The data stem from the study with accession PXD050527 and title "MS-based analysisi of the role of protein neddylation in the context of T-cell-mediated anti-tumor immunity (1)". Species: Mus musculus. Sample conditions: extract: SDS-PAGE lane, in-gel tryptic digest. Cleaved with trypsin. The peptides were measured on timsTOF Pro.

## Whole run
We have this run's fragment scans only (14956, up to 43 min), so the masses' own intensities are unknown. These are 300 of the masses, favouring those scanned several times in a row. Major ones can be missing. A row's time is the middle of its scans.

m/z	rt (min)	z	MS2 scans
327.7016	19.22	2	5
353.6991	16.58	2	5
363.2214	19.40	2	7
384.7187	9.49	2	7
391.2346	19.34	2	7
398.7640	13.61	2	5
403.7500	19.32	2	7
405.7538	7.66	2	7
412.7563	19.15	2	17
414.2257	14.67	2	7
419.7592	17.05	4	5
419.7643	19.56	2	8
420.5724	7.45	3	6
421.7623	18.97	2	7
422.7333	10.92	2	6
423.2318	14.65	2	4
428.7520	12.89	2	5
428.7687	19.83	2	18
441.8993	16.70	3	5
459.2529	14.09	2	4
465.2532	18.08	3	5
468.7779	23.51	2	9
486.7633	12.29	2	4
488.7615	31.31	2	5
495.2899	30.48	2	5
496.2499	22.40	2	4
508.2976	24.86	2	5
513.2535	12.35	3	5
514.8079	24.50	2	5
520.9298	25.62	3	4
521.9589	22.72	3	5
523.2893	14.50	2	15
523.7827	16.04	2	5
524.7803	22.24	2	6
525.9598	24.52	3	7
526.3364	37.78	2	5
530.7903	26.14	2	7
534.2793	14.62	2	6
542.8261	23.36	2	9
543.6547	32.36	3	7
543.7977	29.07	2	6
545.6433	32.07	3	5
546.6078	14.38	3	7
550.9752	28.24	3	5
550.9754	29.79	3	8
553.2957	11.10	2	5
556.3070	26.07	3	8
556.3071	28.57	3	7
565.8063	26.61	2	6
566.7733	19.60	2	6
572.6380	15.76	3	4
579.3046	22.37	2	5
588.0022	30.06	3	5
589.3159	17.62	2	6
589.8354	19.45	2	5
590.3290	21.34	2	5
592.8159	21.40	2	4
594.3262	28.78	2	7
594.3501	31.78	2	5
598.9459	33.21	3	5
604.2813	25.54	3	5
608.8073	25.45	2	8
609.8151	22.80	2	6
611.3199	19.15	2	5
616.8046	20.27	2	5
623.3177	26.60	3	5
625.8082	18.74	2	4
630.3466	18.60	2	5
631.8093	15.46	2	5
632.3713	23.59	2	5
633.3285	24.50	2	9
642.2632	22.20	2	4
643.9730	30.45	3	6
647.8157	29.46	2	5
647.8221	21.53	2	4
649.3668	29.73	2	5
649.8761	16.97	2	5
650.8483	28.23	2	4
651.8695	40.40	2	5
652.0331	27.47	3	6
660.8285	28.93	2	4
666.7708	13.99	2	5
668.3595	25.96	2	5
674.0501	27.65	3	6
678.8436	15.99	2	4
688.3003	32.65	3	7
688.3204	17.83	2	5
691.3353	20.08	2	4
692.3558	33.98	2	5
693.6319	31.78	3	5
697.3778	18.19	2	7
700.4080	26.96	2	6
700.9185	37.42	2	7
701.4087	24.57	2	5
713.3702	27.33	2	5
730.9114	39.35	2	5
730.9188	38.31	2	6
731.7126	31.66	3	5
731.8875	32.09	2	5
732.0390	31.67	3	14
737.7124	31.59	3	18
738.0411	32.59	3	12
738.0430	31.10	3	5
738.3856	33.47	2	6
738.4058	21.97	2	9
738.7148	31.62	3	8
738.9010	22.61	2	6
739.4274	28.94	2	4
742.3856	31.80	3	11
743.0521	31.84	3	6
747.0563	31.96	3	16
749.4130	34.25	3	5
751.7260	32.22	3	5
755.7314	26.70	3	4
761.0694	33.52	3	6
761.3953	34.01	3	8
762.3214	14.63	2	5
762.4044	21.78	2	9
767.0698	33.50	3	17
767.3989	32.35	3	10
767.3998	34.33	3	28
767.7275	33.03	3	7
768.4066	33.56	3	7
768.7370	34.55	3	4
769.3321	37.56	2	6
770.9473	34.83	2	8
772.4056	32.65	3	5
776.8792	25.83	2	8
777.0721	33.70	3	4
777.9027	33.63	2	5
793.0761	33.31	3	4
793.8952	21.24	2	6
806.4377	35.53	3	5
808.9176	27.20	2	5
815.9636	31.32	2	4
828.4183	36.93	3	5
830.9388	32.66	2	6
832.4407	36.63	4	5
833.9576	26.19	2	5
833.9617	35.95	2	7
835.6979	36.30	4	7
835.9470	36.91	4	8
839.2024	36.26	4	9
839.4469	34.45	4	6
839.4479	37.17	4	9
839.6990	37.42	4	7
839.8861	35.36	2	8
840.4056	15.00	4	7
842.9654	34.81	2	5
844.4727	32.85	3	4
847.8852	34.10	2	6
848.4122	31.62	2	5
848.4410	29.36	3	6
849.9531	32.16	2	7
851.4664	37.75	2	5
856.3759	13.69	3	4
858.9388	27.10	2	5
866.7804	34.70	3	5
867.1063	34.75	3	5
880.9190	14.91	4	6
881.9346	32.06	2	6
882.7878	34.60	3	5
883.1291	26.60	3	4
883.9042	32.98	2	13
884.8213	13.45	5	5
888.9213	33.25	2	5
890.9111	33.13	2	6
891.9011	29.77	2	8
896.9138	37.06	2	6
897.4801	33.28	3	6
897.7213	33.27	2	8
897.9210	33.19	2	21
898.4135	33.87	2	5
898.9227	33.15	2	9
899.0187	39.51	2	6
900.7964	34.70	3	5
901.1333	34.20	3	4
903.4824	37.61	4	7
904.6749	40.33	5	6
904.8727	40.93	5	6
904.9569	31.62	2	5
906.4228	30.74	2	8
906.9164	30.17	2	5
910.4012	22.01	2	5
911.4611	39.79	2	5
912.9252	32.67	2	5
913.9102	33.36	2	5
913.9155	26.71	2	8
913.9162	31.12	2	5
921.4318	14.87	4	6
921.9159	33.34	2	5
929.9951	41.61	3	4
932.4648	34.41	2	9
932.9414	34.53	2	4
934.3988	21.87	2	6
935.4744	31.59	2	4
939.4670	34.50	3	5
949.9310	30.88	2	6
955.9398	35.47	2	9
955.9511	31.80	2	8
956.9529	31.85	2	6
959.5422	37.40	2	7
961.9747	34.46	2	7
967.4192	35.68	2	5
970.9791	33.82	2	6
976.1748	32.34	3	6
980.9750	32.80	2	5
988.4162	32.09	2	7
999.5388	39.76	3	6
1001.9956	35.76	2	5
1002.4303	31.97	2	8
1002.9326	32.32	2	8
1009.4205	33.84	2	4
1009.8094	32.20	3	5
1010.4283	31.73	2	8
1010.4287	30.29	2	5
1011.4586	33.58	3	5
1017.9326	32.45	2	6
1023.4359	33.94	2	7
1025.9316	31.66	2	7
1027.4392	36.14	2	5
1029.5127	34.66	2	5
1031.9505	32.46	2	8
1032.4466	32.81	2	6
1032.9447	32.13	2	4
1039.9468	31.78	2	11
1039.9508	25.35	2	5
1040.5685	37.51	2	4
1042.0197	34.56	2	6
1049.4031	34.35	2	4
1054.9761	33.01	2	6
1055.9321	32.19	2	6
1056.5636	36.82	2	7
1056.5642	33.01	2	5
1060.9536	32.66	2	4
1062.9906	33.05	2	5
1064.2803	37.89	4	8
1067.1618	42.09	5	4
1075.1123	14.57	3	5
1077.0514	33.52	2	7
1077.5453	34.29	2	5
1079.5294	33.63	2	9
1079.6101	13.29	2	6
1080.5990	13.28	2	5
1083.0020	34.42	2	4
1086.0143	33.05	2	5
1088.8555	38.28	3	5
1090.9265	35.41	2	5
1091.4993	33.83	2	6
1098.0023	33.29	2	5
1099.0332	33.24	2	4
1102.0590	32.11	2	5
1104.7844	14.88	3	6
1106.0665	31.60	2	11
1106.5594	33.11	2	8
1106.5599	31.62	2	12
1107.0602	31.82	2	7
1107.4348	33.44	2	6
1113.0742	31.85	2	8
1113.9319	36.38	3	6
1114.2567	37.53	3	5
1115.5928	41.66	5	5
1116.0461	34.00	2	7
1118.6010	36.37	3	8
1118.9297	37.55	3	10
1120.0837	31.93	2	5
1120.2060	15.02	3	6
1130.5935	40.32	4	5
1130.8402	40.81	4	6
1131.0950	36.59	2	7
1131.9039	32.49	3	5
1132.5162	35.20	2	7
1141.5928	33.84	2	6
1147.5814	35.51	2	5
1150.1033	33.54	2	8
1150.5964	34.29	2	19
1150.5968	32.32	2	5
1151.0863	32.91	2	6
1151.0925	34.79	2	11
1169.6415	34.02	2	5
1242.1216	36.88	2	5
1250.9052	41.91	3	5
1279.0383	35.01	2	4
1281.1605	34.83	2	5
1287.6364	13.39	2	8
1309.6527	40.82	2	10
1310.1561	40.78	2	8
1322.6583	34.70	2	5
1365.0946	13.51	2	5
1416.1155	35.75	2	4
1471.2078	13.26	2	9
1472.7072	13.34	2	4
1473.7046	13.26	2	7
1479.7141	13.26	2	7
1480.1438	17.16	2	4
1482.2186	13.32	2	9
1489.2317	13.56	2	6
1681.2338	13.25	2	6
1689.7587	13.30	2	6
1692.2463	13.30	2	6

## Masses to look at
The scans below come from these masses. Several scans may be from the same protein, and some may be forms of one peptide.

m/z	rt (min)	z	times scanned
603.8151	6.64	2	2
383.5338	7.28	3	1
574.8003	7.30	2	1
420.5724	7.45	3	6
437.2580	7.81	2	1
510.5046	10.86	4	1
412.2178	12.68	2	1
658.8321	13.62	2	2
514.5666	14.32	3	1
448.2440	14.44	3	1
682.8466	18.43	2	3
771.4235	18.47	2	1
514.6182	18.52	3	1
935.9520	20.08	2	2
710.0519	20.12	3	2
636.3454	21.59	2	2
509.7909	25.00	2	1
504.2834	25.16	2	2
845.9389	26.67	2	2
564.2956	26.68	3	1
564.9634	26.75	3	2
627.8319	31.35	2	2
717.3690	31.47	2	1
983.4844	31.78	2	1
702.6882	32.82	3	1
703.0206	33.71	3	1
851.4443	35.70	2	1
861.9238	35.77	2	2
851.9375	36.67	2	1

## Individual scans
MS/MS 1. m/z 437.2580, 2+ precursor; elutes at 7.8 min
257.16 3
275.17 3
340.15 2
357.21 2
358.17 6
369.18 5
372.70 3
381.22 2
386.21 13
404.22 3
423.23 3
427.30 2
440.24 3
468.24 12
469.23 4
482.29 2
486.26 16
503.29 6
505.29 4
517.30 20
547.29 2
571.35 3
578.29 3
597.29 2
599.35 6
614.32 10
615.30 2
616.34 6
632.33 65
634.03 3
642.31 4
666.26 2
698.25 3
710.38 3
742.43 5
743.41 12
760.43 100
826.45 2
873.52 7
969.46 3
Top hit: IKDLEQK 99%
Ions assigned: 760.43 = y(6), 632.33 = y(5), 517.30 = y(4), 386.21 = y(3)-18, 743.41 = y(6)-17, 614.32 = y(5)-18, 873.52 = prec, 599.35 = b(5), 742.43 = y(6)-18, 257.16 = y(2)-18, 571.35 = a(5), 404.22 = y(3), 710.38 = b(6)-17, 275.17 = y(2), 615.30 = y(5)-17, 357.21 = b(3)

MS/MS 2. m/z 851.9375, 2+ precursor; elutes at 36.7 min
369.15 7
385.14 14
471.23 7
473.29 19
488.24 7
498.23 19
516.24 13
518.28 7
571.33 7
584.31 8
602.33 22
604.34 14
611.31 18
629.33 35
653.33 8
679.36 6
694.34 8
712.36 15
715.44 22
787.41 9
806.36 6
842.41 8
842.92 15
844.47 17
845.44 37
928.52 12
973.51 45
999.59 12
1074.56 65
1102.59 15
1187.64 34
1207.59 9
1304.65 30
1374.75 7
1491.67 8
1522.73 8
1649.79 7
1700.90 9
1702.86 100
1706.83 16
Top hit: ETN[+0.9840]GLLTEELEGLQR 95%
Ions assigned: 1074.56 = y(9), 973.51 = y(8), 629.33 = b(6), 1187.64 = y(10), 602.33 = y(5), 498.23 = b(5)-18, 473.29 = y(4), 611.31 = b(6)-18, 844.47 = y(7), 842.92 = prec-18(2+), 712.36 = b(7)-18, 385.14 = b(4)-18, 516.24 = b(5), 787.41 = y(14)(2+), 584.31 = y(5)-18, 488.24 = a(5)

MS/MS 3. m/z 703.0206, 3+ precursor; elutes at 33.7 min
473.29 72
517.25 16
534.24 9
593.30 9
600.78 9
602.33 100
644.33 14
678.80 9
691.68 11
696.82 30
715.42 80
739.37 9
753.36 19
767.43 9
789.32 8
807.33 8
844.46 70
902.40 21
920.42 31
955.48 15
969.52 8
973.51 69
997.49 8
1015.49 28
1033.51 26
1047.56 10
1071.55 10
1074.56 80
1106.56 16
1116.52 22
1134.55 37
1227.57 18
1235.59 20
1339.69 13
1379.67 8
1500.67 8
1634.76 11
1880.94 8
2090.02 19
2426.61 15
Compared with scan 2, this peptide measures about 404.18 Da heavier. The peaks in common include that scan's y(4), y(5), y(7), y(8) and y(9). Shifted by that mass: that scan's b(5) to 920.42 (b(8) here), b(6) to 1033.51 (b(9) here).
Top hit: EM[+15.9949]KETN[+0.9840]GLLTEELEGLQR 85%
Ions assigned: 602.33 = y(5), 1074.56 = y(9), 715.42 = y(6), 473.29 = y(4), 844.46 = y(7), 973.51 = y(8), 1134.55 = b(10), 920.42 = b(8), 696.82 = b(12)(2+), 1015.49 = b(9)-18, 1033.51 = b(9), 1116.52 = b(10)-18, 902.40 = b(8)-18, 753.36 = b(13)(2+), 517.25 = b(9)(2+), 955.48 = y(8)-18, 1634.76 = b(14), 789.32 = b(7)-18, 807.33 = b(7)

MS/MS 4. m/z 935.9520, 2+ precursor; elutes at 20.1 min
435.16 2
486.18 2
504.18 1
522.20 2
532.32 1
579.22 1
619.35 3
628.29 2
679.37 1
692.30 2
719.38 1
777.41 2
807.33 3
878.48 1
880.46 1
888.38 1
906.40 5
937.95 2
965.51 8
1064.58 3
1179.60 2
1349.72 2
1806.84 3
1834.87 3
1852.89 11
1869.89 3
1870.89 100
Top hit: M[+15.9949]EGTSGLDVSTSASGSLQK 99%
Ions assigned: 1870.89 = prec, 965.51 = y(10), 906.40 = b(9), 619.35 = y(6), 807.33 = b(8), 1064.58 = y(11), 1179.60 = y(12), 1349.72 = y(14), 522.20 = b(5), 692.30 = b(7), 777.41 = y(8), 435.16 = b(4), 532.32 = y(5), 888.38 = b(9)-18, 504.18 = b(5)-18, 579.22 = b(6), 878.48 = y(9)

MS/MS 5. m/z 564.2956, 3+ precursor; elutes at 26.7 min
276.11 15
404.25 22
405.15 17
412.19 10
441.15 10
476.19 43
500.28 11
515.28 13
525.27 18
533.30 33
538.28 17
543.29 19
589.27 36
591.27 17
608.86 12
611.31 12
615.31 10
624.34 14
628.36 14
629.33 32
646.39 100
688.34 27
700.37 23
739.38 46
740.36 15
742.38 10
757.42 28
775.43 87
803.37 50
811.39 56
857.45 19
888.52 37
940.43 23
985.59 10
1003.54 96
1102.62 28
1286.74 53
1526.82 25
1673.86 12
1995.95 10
Top hit: M[+15.9949]QEALVDLELEKEK 99%
Ions assigned: 646.39 = y(5), 1003.54 = y(8), 775.43 = y(6), 1286.74 = y(11), 803.37 = b(7), 476.19 = b(4), 888.52 = y(7), 589.27 = b(5), 533.30 = y(4), 757.42 = y(6)-18, 1102.62 = y(9), 688.34 = b(6), 1526.82 = y(13)-17, 404.25 = y(3), 543.29 = y(9)-17(2+), 525.27 = b(5)-64, 405.15 = b(3), 276.11 = b(2), 624.34 = b(6)-64, 628.36 = y(5)-18, 515.28 = y(4)-18, 500.28 = internal ELEK, 412.19 = b(4)-64

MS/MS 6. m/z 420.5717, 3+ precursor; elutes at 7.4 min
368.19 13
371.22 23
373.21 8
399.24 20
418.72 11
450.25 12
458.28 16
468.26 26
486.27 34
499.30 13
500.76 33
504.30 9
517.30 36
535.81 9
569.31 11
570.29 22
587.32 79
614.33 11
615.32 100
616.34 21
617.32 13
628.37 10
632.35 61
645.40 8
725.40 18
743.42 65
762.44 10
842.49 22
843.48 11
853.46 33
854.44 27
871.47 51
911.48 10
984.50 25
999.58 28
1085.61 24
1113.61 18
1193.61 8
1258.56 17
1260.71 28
Top hit: RLESEKQELK 99%
Ions assigned: 615.32 = b(5), 587.32 = a(5), 743.42 = b(6), 871.47 = b(7), 517.30 = y(4), 486.27 = b(4), 500.76 = b(8)(2+), 853.46 = b(7)-18, 854.44 = b(7)-17, 468.26 = b(4)-18, 1085.61 = y(9)-18, 399.24 = b(3), 725.40 = b(6)-18, 1113.61 = b(9), 458.28 = a(4), 499.30 = y(4)-18, 843.48 = y(7)-18, 628.37 = y(5)-17, 645.40 = y(5)

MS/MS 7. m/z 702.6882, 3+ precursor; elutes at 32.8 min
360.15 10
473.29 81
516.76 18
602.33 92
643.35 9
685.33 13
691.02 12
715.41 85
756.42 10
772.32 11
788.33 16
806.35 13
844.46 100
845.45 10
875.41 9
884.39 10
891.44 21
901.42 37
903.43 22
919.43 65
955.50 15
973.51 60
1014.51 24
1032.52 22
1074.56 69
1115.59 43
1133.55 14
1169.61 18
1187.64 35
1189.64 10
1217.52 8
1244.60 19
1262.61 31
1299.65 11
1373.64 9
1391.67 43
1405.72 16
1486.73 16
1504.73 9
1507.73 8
Compared with scan 3, this peptide measures about 1.00 Da lighter. The peaks in common include that scan's y(4), y(5), y(6), y(7), y(8) and y(9). Moved by the same mass, divided by the ion's charge: that scan's b(7) to 806.35, b(8) to 919.43, b(9) to 1032.52, b(9)(2+) to 516.76, b(10) to 1133.55.
Top hit: EM[+15.9949]KETNGLLTEELEGLQR 90%
Ions assigned: 844.46 = y(7), 602.33 = y(5), 715.41 = y(6), 473.29 = y(4), 1074.56 = y(9), 919.43 = b(8), 973.51 = y(8), 1391.67 = b(12), 901.42 = b(8)-18, 1187.64 = y(10), 1262.61 = b(11), 1014.51 = b(9)-18, 1032.52 = b(9), 1244.60 = b(11)-18, 1169.61 = y(10)-18, 516.76 = b(9)(2+), 788.33 = b(7)-18, 1486.73 = b(13)-18, 955.50 = y(8)-18, 1133.55 = b(10), 806.35 = b(7), 1504.73 = b(13), 1373.64 = b(12)-18

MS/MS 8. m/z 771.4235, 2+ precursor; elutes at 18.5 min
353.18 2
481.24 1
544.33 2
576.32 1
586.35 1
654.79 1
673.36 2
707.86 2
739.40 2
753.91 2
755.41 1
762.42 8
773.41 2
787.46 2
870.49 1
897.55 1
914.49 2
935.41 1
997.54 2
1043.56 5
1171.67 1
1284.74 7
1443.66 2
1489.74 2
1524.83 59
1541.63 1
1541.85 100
Top hit: QELKEQLELQQR 90%
Ions assigned: 762.42 = prec-18(2+), 1284.74 = y(10), 1043.56 = y(8), 673.36 = y(5), 353.18 = b(3)-18, 544.33 = y(4)

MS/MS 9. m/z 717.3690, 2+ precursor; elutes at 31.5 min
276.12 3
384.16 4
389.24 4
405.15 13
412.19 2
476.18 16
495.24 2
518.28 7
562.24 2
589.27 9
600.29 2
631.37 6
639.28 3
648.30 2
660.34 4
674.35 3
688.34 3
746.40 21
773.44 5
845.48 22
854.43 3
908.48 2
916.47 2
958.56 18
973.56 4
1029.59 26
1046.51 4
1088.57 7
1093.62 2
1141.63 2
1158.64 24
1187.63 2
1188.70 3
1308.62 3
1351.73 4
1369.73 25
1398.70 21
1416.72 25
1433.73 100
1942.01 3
Compared with scan 5, the neutral mass is about 257.14 Da lighter. Shared peaks include that scan's b(3), b(4), b(5) and b(6). Moved by the same mass: scan 5's y(5) to 389.24 (y(3) here), y(6) to 518.28 (y(4) here), y(7) to 631.37 (y(5) here), y(8) to 746.40 (y(6) here), y(9) to 845.48 (y(7) here).
Top hit: M[+15.9949]QEALVDLELEK 99%
Ions assigned: 1433.73 = prec, 1029.59 = y(9), 1158.64 = y(10), 845.48 = y(7), 746.40 = y(6), 958.56 = y(8), 476.18 = b(4), 405.15 = b(3), 589.27 = b(5), 518.28 = y(4), 631.37 = y(5), 389.24 = y(3), 688.34 = b(6), 412.19 = b(4)-64, 1141.63 = y(10)-17, 916.47 = b(8)

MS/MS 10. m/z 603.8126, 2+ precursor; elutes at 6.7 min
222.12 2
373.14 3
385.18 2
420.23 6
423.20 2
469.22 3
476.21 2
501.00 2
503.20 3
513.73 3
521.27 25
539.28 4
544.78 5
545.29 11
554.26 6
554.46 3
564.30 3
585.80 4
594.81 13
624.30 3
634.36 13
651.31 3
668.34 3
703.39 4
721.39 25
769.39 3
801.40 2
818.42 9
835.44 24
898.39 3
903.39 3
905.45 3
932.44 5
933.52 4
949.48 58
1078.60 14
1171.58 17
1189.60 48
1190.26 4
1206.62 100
Top hit: EKNNSITSSAR 99%
Ions assigned: 1206.62 = prec, 949.48 = y(9), 521.27 = y(5), 721.39 = y(7), 835.44 = y(8), 634.36 = y(6), 594.81 = prec-18(2+), 420.23 = y(4), 703.39 = y(7)-18, 769.39 = b(7)-18, 668.34 = b(6)-18

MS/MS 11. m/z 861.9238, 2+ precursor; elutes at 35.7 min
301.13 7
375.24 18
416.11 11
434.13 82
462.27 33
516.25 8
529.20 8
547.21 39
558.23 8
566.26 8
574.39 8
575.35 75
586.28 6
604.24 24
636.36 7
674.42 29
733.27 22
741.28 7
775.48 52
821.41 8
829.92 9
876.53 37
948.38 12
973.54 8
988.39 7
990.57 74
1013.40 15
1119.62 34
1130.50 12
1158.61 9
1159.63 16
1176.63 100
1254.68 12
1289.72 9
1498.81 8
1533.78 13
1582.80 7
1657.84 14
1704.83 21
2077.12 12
Top hit: [+42.0106]-M[+15.9949]EDLGENTTVLSSLR 99%
Ions assigned: 1176.63 = y(11), 434.13 = b(3), 575.35 = y(5), 990.57 = y(9), 775.48 = y(7), 547.21 = b(4), 876.53 = y(8), 1119.62 = y(10), 462.27 = y(4), 674.42 = y(6), 604.24 = b(5), 733.27 = b(6), 375.24 = y(3), 1533.78 = y(14), 948.38 = b(8), 1130.50 = b(10)-18, 416.11 = b(3)-18, 829.92 = prec-64(2+), 1289.72 = y(12), 1158.61 = y(11)-18, 973.54 = y(9)-17, 529.20 = b(4)-18, 636.36 = y(12)-18(2+)

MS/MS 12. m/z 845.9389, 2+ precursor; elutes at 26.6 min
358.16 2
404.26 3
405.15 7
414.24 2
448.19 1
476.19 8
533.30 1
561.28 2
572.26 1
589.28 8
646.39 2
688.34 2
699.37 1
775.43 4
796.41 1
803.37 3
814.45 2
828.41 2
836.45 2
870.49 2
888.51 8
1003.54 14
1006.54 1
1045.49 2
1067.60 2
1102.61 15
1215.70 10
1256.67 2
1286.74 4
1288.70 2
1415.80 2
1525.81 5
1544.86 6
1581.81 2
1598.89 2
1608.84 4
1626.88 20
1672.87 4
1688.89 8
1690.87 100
Same neutral mass as scan 5, in a different charge state and at about the same time. Shared peaks include that scan's y(3), y(4), y(5), y(6), y(7), y(8), y(9) and y(11).
Top hit: M[+15.9949]QEALVDLELEKEK 99%
Ions assigned: 1690.87 = prec, 1102.61 = y(9), 1003.54 = y(8), 1215.70 = y(10), 589.28 = b(5), 476.19 = b(4), 888.51 = y(7), 405.15 = b(3), 1525.81 = y(13)-18, 1286.74 = y(11), 775.43 = y(6), 404.26 = y(3), 803.37 = b(7), 561.28 = a(5), 1415.80 = y(12), 646.39 = y(5), 688.34 = b(6), 870.49 = y(7)-18, 1045.49 = b(9), 572.26 = b(5)-17, 699.37 = b(12)-18(2+), 533.30 = y(4)

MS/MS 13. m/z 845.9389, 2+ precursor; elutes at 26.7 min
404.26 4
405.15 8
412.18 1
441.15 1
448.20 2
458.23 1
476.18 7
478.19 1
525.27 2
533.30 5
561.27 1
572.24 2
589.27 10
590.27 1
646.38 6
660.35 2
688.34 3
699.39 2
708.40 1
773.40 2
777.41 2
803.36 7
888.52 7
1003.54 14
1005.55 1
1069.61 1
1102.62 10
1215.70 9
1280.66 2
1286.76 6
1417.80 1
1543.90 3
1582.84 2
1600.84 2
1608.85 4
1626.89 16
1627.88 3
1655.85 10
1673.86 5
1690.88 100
Same precursor as scan 12 and at about the same time. The peaks in common include scan 12's y(3), y(4), y(5), y(7), y(8), y(9), y(10) and y(11).
Top hit: M[+15.9949]QEALVDLELEKEK 99%
Ions assigned: 1690.88 = prec, 1003.54 = y(8), 1102.62 = y(9), 589.27 = b(5), 1215.70 = y(10), 405.15 = b(3), 803.36 = b(7), 476.18 = b(4), 888.52 = y(7), 1286.76 = y(11), 646.38 = y(5), 533.30 = y(4), 404.26 = y(3), 688.34 = b(6), 525.27 = b(5)-64, 660.35 = a(6), 572.24 = b(5)-17, 699.39 = y(12)-18(2+), 708.40 = y(12)(2+)

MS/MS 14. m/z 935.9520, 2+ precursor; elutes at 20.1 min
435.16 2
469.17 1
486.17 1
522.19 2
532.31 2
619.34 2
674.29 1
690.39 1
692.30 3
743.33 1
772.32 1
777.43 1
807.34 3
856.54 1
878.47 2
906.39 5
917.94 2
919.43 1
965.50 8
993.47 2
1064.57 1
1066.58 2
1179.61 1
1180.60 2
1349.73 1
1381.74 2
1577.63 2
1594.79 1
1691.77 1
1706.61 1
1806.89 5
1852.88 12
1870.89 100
The same precursor as scan 4 and at about the same time. The peaks in common include that scan's b(9), y(5), y(6), y(9), y(10), y(11), y(12) and y(14).
Top hit: M[+15.9949]EGTSGLDVSTSASGSLQK 99%
Ions assigned: 1870.89 = prec, 965.50 = y(10), 906.39 = b(9), 807.34 = b(8), 692.30 = b(7), 532.31 = y(5), 619.34 = y(6), 878.47 = y(9), 435.16 = b(4), 522.19 = b(5), 1349.73 = y(14), 743.33 = b(8)-64, 1594.79 = y(17), 1179.61 = y(12), 690.39 = y(7), 674.29 = b(7)-18, 1064.57 = y(11)

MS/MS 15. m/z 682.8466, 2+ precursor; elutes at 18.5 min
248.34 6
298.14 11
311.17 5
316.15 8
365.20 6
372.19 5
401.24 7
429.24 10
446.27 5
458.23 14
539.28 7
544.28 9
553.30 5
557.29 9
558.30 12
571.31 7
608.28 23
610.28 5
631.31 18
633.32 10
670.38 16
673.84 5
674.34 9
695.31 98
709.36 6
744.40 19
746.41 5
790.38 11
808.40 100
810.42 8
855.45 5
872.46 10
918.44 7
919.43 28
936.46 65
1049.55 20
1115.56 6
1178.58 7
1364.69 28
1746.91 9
Top hit: VSELQLSAM[+15.9949]DQK 99%
Ions assigned: 808.40 = y(7), 695.31 = y(6), 936.46 = y(8), 1364.69 = prec, 919.43 = y(8)-17, 608.28 = y(5), 1049.55 = y(9), 744.40 = y(7)-64, 631.31 = y(6)-64, 670.38 = b(6), 458.23 = internal SELQ, 790.38 = y(7)-18, 298.14 = b(3)-18, 872.46 = y(8)-64, 429.24 = b(4), 633.32 = y(11)(2+), 544.28 = y(5)-64, 557.29 = b(5), 674.34 = prec-17(2+), 316.15 = b(3), 918.44 = y(8)-18, 539.28 = b(5)-18, 1178.58 = y(10), 401.24 = a(4), 673.84 = prec-18(2+), 372.19 = y(3)-18

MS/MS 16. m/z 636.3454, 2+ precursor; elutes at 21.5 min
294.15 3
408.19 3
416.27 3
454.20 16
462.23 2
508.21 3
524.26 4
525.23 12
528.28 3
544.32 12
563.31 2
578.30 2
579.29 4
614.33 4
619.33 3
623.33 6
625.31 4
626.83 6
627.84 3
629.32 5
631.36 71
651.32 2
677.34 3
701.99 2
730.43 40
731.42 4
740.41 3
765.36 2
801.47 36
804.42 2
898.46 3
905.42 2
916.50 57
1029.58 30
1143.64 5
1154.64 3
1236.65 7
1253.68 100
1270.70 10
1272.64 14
Top hit: QNLDAVSQQLR 99%
Ions assigned: 631.36 = y(5), 916.50 = y(8), 730.43 = y(6), 801.47 = y(7), 1029.58 = y(9), 454.20 = b(4)-17, 525.23 = b(5)-17, 544.32 = y(4), 623.33 = b(6)-18, 1143.64 = y(10), 524.26 = b(5)-18, 614.33 = y(5)-17, 416.27 = y(3), 627.84 = prec-17(2+), 563.31 = y(10)-18(2+)

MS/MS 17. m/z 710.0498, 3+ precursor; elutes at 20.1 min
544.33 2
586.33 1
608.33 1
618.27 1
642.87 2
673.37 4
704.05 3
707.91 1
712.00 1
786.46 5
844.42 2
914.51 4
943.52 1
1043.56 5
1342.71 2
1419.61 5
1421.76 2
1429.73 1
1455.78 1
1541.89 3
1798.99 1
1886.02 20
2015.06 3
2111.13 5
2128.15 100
Compared with scan 8, the neutral mass is about 586.30 Da heavier. Shared peaks include that scan's y(4), y(5) and y(8).
Top hit: LESEKQELKEQLELQQR 99%
Ions assigned: 2128.15 = prec, 1886.02 = y(15), 786.46 = y(6), 1043.56 = y(8), 673.37 = y(5), 914.51 = y(7), 2015.06 = y(16), 704.05 = prec-18(3+), 1342.71 = b(11), 844.42 = b(7), 544.33 = y(4), 642.87 = y(10)(2+), 1798.99 = y(14), 943.52 = y(15)(2+), 1455.78 = b(12), 586.33 = y(9)(2+)

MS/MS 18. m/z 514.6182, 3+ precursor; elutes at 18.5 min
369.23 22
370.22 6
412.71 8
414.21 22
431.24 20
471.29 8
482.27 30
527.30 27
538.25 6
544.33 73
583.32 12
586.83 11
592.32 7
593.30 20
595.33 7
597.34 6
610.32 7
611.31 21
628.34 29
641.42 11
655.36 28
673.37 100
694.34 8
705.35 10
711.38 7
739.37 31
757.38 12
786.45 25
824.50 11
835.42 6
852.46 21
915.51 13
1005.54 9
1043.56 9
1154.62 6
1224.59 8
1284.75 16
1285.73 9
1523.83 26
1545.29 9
Same neutral mass as scan 8, at another charge and at about the same time. Recurring here: scan 8's y(4), y(5), y(8) and y(10).
Top hit: QELKEQLELQQR 99%
Ions assigned: 673.37 = y(5), 544.33 = y(4), 739.37 = b(6)-17, 482.27 = b(4)-17, 628.34 = b(5), 655.36 = y(5)-18, 527.30 = y(4)-17, 786.45 = y(6), 414.21 = y(3)-17, 852.46 = b(7)-17, 611.31 = b(5)-17, 431.24 = y(3), 1284.75 = y(10), 1043.56 = y(8), 610.32 = b(5)-18, 1154.62 = y(9)-17

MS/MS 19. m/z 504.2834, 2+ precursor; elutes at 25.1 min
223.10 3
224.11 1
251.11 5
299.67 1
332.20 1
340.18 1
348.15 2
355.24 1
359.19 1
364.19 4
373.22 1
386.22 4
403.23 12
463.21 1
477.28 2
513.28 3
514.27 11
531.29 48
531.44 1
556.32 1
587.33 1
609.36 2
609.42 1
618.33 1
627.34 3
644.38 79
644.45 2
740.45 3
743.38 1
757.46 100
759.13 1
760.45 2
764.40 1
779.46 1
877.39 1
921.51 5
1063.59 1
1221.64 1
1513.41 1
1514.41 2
Top hit: SYLIQVER 99%
Ions assigned: 757.46 = y(6), 644.38 = y(5), 531.29 = y(4), 403.23 = y(3), 514.27 = y(4)-17, 364.19 = b(3), 513.28 = y(4)-18, 477.28 = b(4), 355.24 = internal LIQ, 587.33 = b(5)-18

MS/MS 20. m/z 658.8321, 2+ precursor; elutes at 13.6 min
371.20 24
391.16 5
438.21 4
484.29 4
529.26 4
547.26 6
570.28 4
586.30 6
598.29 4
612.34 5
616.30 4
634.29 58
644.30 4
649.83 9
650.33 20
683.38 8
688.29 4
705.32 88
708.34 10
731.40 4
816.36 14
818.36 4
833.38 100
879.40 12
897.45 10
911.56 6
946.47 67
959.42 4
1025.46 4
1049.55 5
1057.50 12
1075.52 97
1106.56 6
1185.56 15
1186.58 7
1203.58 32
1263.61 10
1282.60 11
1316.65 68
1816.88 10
Top hit: IQELQASQDER 99%
Ions assigned: 833.38 = y(7), 1075.52 = y(9), 705.32 = y(6), 946.47 = y(8), 634.29 = y(5), 1203.58 = y(10), 371.20 = b(3), 650.33 = prec-17(2+), 1185.56 = y(10)-18, 816.36 = y(7)-17, 1057.50 = y(9)-18, 649.83 = prec-18(2+), 683.38 = b(6), 547.26 = y(4), 612.34 = b(5), 688.29 = y(6)-17, 484.29 = b(4), 529.26 = y(9)-18(2+)

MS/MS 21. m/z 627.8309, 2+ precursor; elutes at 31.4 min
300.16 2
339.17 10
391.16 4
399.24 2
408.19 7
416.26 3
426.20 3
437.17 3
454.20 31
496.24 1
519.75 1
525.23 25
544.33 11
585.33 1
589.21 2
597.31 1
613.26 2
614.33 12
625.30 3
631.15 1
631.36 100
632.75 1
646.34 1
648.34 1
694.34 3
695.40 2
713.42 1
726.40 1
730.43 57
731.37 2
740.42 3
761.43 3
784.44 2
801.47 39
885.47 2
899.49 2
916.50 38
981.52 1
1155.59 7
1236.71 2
Against scan 16, the neutral mass is about 17.03 Da lighter. Shared peaks include scan 16's y(3), y(4), y(5), y(6), y(7) and y(8).
Top hit: [-17.0265]-QNLDAVSQQLR 99%
Ions assigned: 631.36 = y(5), 730.43 = y(6), 801.47 = y(7), 916.50 = y(8), 454.20 = b(4), 525.23 = b(5), 614.33 = y(5)-17, 544.33 = y(4), 339.17 = b(3), 416.26 = y(3), 437.17 = b(4)-17, 399.24 = y(3)-17, 784.44 = y(7)-17, 300.16 = internal LDA

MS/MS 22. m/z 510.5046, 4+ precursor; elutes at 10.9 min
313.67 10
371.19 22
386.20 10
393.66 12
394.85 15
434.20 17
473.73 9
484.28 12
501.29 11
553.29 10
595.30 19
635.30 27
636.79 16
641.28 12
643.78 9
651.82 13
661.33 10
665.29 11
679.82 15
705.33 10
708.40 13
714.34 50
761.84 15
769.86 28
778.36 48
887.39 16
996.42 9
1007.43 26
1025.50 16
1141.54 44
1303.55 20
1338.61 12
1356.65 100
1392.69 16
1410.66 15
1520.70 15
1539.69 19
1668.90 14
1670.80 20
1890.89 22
Top hit: IQELQASQDERAEHEQK 90%
Ions assigned: 714.34 = y(12)(2+), 778.36 = y(13)(2+), 1141.54 = y(9), 769.86 = y(13)-17(2+), 635.30 = y(10)(2+), 371.19 = b(3), 1410.66 = y(12)-17, 1338.61 = y(11)-18, 484.28 = b(4), 705.33 = y(12)-18(2+), 386.20 = y(3)-18

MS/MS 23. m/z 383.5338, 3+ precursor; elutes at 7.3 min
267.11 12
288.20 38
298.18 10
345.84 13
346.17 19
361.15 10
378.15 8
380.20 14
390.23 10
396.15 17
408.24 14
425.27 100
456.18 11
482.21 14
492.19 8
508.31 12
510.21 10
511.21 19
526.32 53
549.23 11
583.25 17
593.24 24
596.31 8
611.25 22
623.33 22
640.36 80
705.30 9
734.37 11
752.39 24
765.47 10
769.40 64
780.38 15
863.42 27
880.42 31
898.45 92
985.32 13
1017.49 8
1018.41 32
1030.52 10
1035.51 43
Top hit: LHEENTHLR 99%
Ions assigned: 425.27 = y(3), 898.45 = y(7), 640.36 = y(5), 769.40 = y(6), 526.32 = y(4), 1035.51 = y(8), 288.20 = y(2), 623.33 = y(5)-17, 396.15 = internal HEE, 380.20 = b(3), 408.24 = y(3)-17, 267.11 = internal HE, 508.31 = y(4)-18, 1017.49 = y(8)-18, 378.15 = internal HEE-18

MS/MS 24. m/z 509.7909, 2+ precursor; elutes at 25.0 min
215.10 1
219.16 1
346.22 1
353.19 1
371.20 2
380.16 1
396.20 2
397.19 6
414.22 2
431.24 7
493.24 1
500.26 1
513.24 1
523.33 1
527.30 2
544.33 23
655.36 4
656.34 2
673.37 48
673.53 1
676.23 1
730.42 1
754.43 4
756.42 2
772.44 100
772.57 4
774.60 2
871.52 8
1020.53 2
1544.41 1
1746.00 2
Top hit: FVVELQQR 99%
Ions assigned: 772.44 = y(6), 673.37 = y(5), 544.33 = y(4), 871.52 = y(7), 431.24 = y(3), 754.43 = y(6)-18, 655.36 = y(5)-18, 414.22 = y(3)-17, 371.20 = internal ELQ, 656.34 = y(5)-17, 527.30 = y(4)-17, 346.22 = b(3), 353.19 = internal ELQ-18

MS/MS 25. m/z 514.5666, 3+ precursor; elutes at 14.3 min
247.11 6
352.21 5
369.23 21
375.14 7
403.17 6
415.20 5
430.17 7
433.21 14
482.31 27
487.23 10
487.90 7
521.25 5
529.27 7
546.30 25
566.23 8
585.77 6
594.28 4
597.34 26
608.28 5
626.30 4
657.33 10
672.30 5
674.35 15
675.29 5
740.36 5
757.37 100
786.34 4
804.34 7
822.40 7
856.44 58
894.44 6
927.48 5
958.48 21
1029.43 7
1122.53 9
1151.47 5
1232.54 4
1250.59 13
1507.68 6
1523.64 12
Top hit: QYEYHM[+15.9949]QLEER 60%
Ions assigned: 674.35 = y(5), 433.21 = y(3), 657.33 = y(5)-17, 566.23 = b(4)-18, 529.27 = y(4)-17, 804.34 = b(6)-64, 403.17 = b(3)-18, 894.44 = y(7)-64, 415.20 = y(3)-18, 675.29 = b(10)-18(2+), 1232.54 = y(9)-18

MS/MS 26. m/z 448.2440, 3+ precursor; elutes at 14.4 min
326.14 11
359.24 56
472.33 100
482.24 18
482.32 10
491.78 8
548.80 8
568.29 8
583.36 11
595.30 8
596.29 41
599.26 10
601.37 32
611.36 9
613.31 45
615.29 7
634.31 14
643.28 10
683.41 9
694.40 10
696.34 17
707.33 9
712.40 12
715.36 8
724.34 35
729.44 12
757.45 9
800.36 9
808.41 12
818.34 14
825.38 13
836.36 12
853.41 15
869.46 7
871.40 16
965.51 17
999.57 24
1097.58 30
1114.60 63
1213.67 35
Top hit: EVDRNQELLAR 99%
Ions assigned: 472.33 = y(4), 1114.60 = y(9), 359.24 = y(3), 596.29 = b(5)-18, 724.34 = b(6)-18, 1213.67 = y(10), 601.37 = y(5), 1097.58 = b(9), 999.57 = y(8), 482.24 = b(4)-18, 871.40 = b(7), 712.40 = y(6)-17, 729.44 = y(6), 583.36 = y(5)-18, 326.14 = b(3)-18, 548.80 = y(9)-18(2+), 491.78 = y(8)-17(2+)

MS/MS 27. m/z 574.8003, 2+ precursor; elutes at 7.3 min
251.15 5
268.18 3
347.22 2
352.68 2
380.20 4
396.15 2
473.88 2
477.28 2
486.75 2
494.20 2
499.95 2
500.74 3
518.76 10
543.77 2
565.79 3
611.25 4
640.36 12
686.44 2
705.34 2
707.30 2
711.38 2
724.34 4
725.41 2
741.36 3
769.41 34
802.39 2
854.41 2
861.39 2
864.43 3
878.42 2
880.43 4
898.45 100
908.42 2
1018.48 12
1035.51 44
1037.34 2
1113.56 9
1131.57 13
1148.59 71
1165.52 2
Same neutral mass as scan 23, at another charge and at about the same time. Shared peaks include scan 23's b(3), y(5), y(6), y(7) and y(8).
Top hit: LHEENTHLR 99%
Ions assigned: 898.45 = y(7), 1148.59 = prec, 1035.51 = y(8), 769.41 = y(6), 640.36 = y(5), 1018.48 = y(8)-17, 251.15 = b(2), 380.20 = b(3), 880.43 = y(7)-18, 724.34 = b(6), 565.79 = prec-18(2+), 396.15 = internal HEE, 707.30 = b(6)-17, 861.39 = b(7)

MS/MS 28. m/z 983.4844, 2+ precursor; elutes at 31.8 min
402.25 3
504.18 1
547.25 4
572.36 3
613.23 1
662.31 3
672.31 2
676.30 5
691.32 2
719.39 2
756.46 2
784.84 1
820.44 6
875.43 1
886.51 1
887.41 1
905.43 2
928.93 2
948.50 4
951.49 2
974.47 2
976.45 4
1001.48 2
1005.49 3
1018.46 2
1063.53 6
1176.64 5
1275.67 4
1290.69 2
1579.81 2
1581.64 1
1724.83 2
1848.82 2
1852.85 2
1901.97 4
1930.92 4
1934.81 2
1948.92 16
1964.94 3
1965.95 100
Top hit: LQSW[+31.9898]ENLDQTM[+15.9949]GLNLR 85%
Ions assigned: 1965.95 = prec, 820.44 = y(7), 1063.53 = y(9), 676.30 = b(5), 948.50 = y(8), 547.25 = b(4), 572.36 = y(5), 402.25 = y(3), 719.39 = y(6), 1724.83 = y(14), 1852.85 = y(15), 974.47 = prec-18(2+), 1018.46 = b(8), 951.49 = prec-64(2+)

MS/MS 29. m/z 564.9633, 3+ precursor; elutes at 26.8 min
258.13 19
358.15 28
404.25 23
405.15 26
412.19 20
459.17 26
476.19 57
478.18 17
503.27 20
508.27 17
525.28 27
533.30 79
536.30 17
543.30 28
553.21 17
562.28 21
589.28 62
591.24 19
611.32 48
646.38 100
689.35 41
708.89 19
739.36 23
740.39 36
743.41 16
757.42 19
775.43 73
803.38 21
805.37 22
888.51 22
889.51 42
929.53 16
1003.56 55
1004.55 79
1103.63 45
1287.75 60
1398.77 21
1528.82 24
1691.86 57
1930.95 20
Top hit: M[+15.9949]QEALVDLELEKEK at M+2 99%
Ions assigned: 646.38 = y(5), 533.30 = y(4), 775.43 = y(6), 476.19 = b(4), 889.51 = y(7) iso1, 405.15 = b(3), 404.25 = y(3), 888.51 = y(7), 757.42 = y(6)-18

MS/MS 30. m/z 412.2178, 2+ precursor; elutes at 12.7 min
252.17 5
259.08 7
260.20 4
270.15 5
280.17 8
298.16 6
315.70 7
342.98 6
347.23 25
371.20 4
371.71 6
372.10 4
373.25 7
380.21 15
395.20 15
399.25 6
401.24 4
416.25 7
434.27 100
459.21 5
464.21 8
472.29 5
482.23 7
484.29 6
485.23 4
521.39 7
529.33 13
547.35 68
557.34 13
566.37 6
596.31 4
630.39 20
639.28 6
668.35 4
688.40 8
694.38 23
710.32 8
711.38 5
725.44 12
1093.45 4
Top hit: EM[+15.9949]ISSLK 99%
Ions assigned: 434.27 = y(4), 547.35 = y(5), 347.23 = y(3), 694.38 = y(6), 630.39 = y(6)-64, 529.33 = y(5)-18, 416.25 = y(4)-18, 260.20 = y(2)

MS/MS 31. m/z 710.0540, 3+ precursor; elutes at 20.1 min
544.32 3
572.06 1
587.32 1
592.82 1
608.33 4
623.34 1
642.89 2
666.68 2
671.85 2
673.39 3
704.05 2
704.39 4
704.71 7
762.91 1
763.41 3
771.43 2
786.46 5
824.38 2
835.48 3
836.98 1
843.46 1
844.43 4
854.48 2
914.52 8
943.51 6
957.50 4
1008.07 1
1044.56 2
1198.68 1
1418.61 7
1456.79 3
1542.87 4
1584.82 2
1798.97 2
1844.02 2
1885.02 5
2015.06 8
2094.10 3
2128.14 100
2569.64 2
The same precursor as scan 17 and at about the same time. Shared peaks include that scan's b(7), y(4), y(6), y(7), y(14), y(15)(2+) and y(16).
Top hit: LESEKQELKEQLELQQR 99%
Ions assigned: 2128.14 = prec, 2015.06 = y(16), 914.52 = y(7), 943.51 = y(15)(2+), 786.46 = y(6), 844.43 = b(7), 957.50 = b(8), 704.39 = prec-17(3+), 544.32 = y(4), 835.48 = y(13)(2+), 771.43 = y(12)(2+), 671.85 = b(11)(2+), 1584.82 = b(13), 1798.97 = y(14), 704.05 = prec-18(3+), 587.32 = b(5), 762.91 = y(12)-17(2+)

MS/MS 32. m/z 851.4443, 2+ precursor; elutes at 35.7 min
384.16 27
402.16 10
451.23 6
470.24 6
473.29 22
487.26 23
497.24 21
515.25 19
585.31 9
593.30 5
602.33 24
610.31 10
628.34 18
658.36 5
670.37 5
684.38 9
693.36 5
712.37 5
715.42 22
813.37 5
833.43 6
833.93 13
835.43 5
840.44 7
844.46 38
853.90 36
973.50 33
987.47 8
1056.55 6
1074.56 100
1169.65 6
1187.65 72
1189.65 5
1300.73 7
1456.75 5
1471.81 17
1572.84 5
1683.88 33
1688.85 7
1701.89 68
Against scan 2, this peptide measures about 0.99 Da lighter. The peaks in common include scan 2's y(4), y(5), y(7), y(8), y(9) and y(10). Shifted by that mass: that scan's b(5) to 515.25, b(6) to 628.34.
Top hit: ETNGLLTEELEGLQR 99%
Ions assigned: 1074.56 = y(9), 1187.65 = y(10), 1701.89 = prec, 844.46 = y(7), 973.50 = y(8), 384.16 = b(4)-18, 602.33 = y(5), 487.26 = y(8)(2+), 715.42 = y(6), 473.29 = y(4), 497.24 = b(5)-18, 515.25 = b(5), 628.34 = b(6), 1471.81 = y(13), 402.16 = b(4), 585.31 = y(10)-18(2+), 987.47 = b(9), 1300.73 = y(11), 840.44 = b(8)-18, 1169.65 = y(10)-18, 1056.55 = y(9)-18, 1572.84 = y(14), 712.37 = b(7)-17, 670.37 = y(12)-18(2+)

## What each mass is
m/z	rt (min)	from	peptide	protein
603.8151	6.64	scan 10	EKNNSITSSAR	Mad1l1
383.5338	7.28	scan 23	LHEENTHLR	Mad1l1
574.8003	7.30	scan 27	LHEENTHLR	Mad1l1
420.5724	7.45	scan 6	RLESEKQELK	Mad1l1
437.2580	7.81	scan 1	IKDLEQK	Mad1l1
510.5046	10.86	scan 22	IQELQASQDERAEHEQK	Mad1l1
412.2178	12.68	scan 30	EM[+15.9949]ISSLK	Mad1l1
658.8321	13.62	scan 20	IQELQASQDER	Mad1l1
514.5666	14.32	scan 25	QYEYHM[+15.9949]QLEER (uncertain)	Mad1l1, if the peptide is right
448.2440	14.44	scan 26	EVDRNQELLAR	Mad1l1
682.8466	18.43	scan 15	VSELQLSAM[+15.9949]DQK	Mad1l1
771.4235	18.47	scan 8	QELKEQLELQQR	Mad1l1
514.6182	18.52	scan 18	QELKEQLELQQR	Mad1l1
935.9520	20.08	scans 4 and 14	M[+15.9949]EGTSGLDVSTSASGSLQK	Mad1l1
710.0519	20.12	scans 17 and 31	LESEKQELKEQLELQQR	Mad1l1
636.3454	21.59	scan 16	QNLDAVSQQLR	Mad1l1
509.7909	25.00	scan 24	FVVELQQR	Mad1l1
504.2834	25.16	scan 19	SYLIQVER	Mad1l1
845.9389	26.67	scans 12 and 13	M[+15.9949]QEALVDLELEKEK	Mad1l1
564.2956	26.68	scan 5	M[+15.9949]QEALVDLELEKEK	Mad1l1
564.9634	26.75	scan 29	M[+15.9949]QEALVDLELEKEK at M+2	Mad1l1
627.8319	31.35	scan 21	[-17.0265]-QNLDAVSQQLR	Mad1l1
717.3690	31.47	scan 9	M[+15.9949]QEALVDLELEK	Mad1l1
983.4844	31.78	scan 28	LQSW[+31.9898]ENLDQTM[+15.9949]GLNLR	Mad1l1
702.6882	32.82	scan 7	EM[+15.9949]KETNGLLTEELEGLQR	Mad1l1
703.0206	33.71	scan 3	EM[+15.9949]KETN[+0.9840]GLLTEELEGLQR	Mad1l1
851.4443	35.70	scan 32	ETNGLLTEELEGLQR	Mad1l1
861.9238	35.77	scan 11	[+42.0106]-M[+15.9949]EDLGENTTVLSSLR	Mad1l1
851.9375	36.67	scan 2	ETN[+0.9840]GLLTEELEGLQR	Mad1l1

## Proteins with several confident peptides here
- Scans 1, 2, 3, 4, 5, 6, 7, 8, 9, 10, 11, 12, 13, 14, 15, 16, 17, 18, 19, 20, 21, 22, 23, 24, 26, 27, 28, 29, 30, 31 and 32: 21 peptides of Mitotic spindle assembly checkpoint protein MAD1 (Mad1l1, Q9WTX8). These scans cover residues 1-15, 25-43, 62-69, 99-109, 136-146, 157-163, 166-177, 182-199, 208-231, 262-288, 296-309, 314-329, 337-344 and 350-360 of its 717 residues. Scan 25 may belong here too.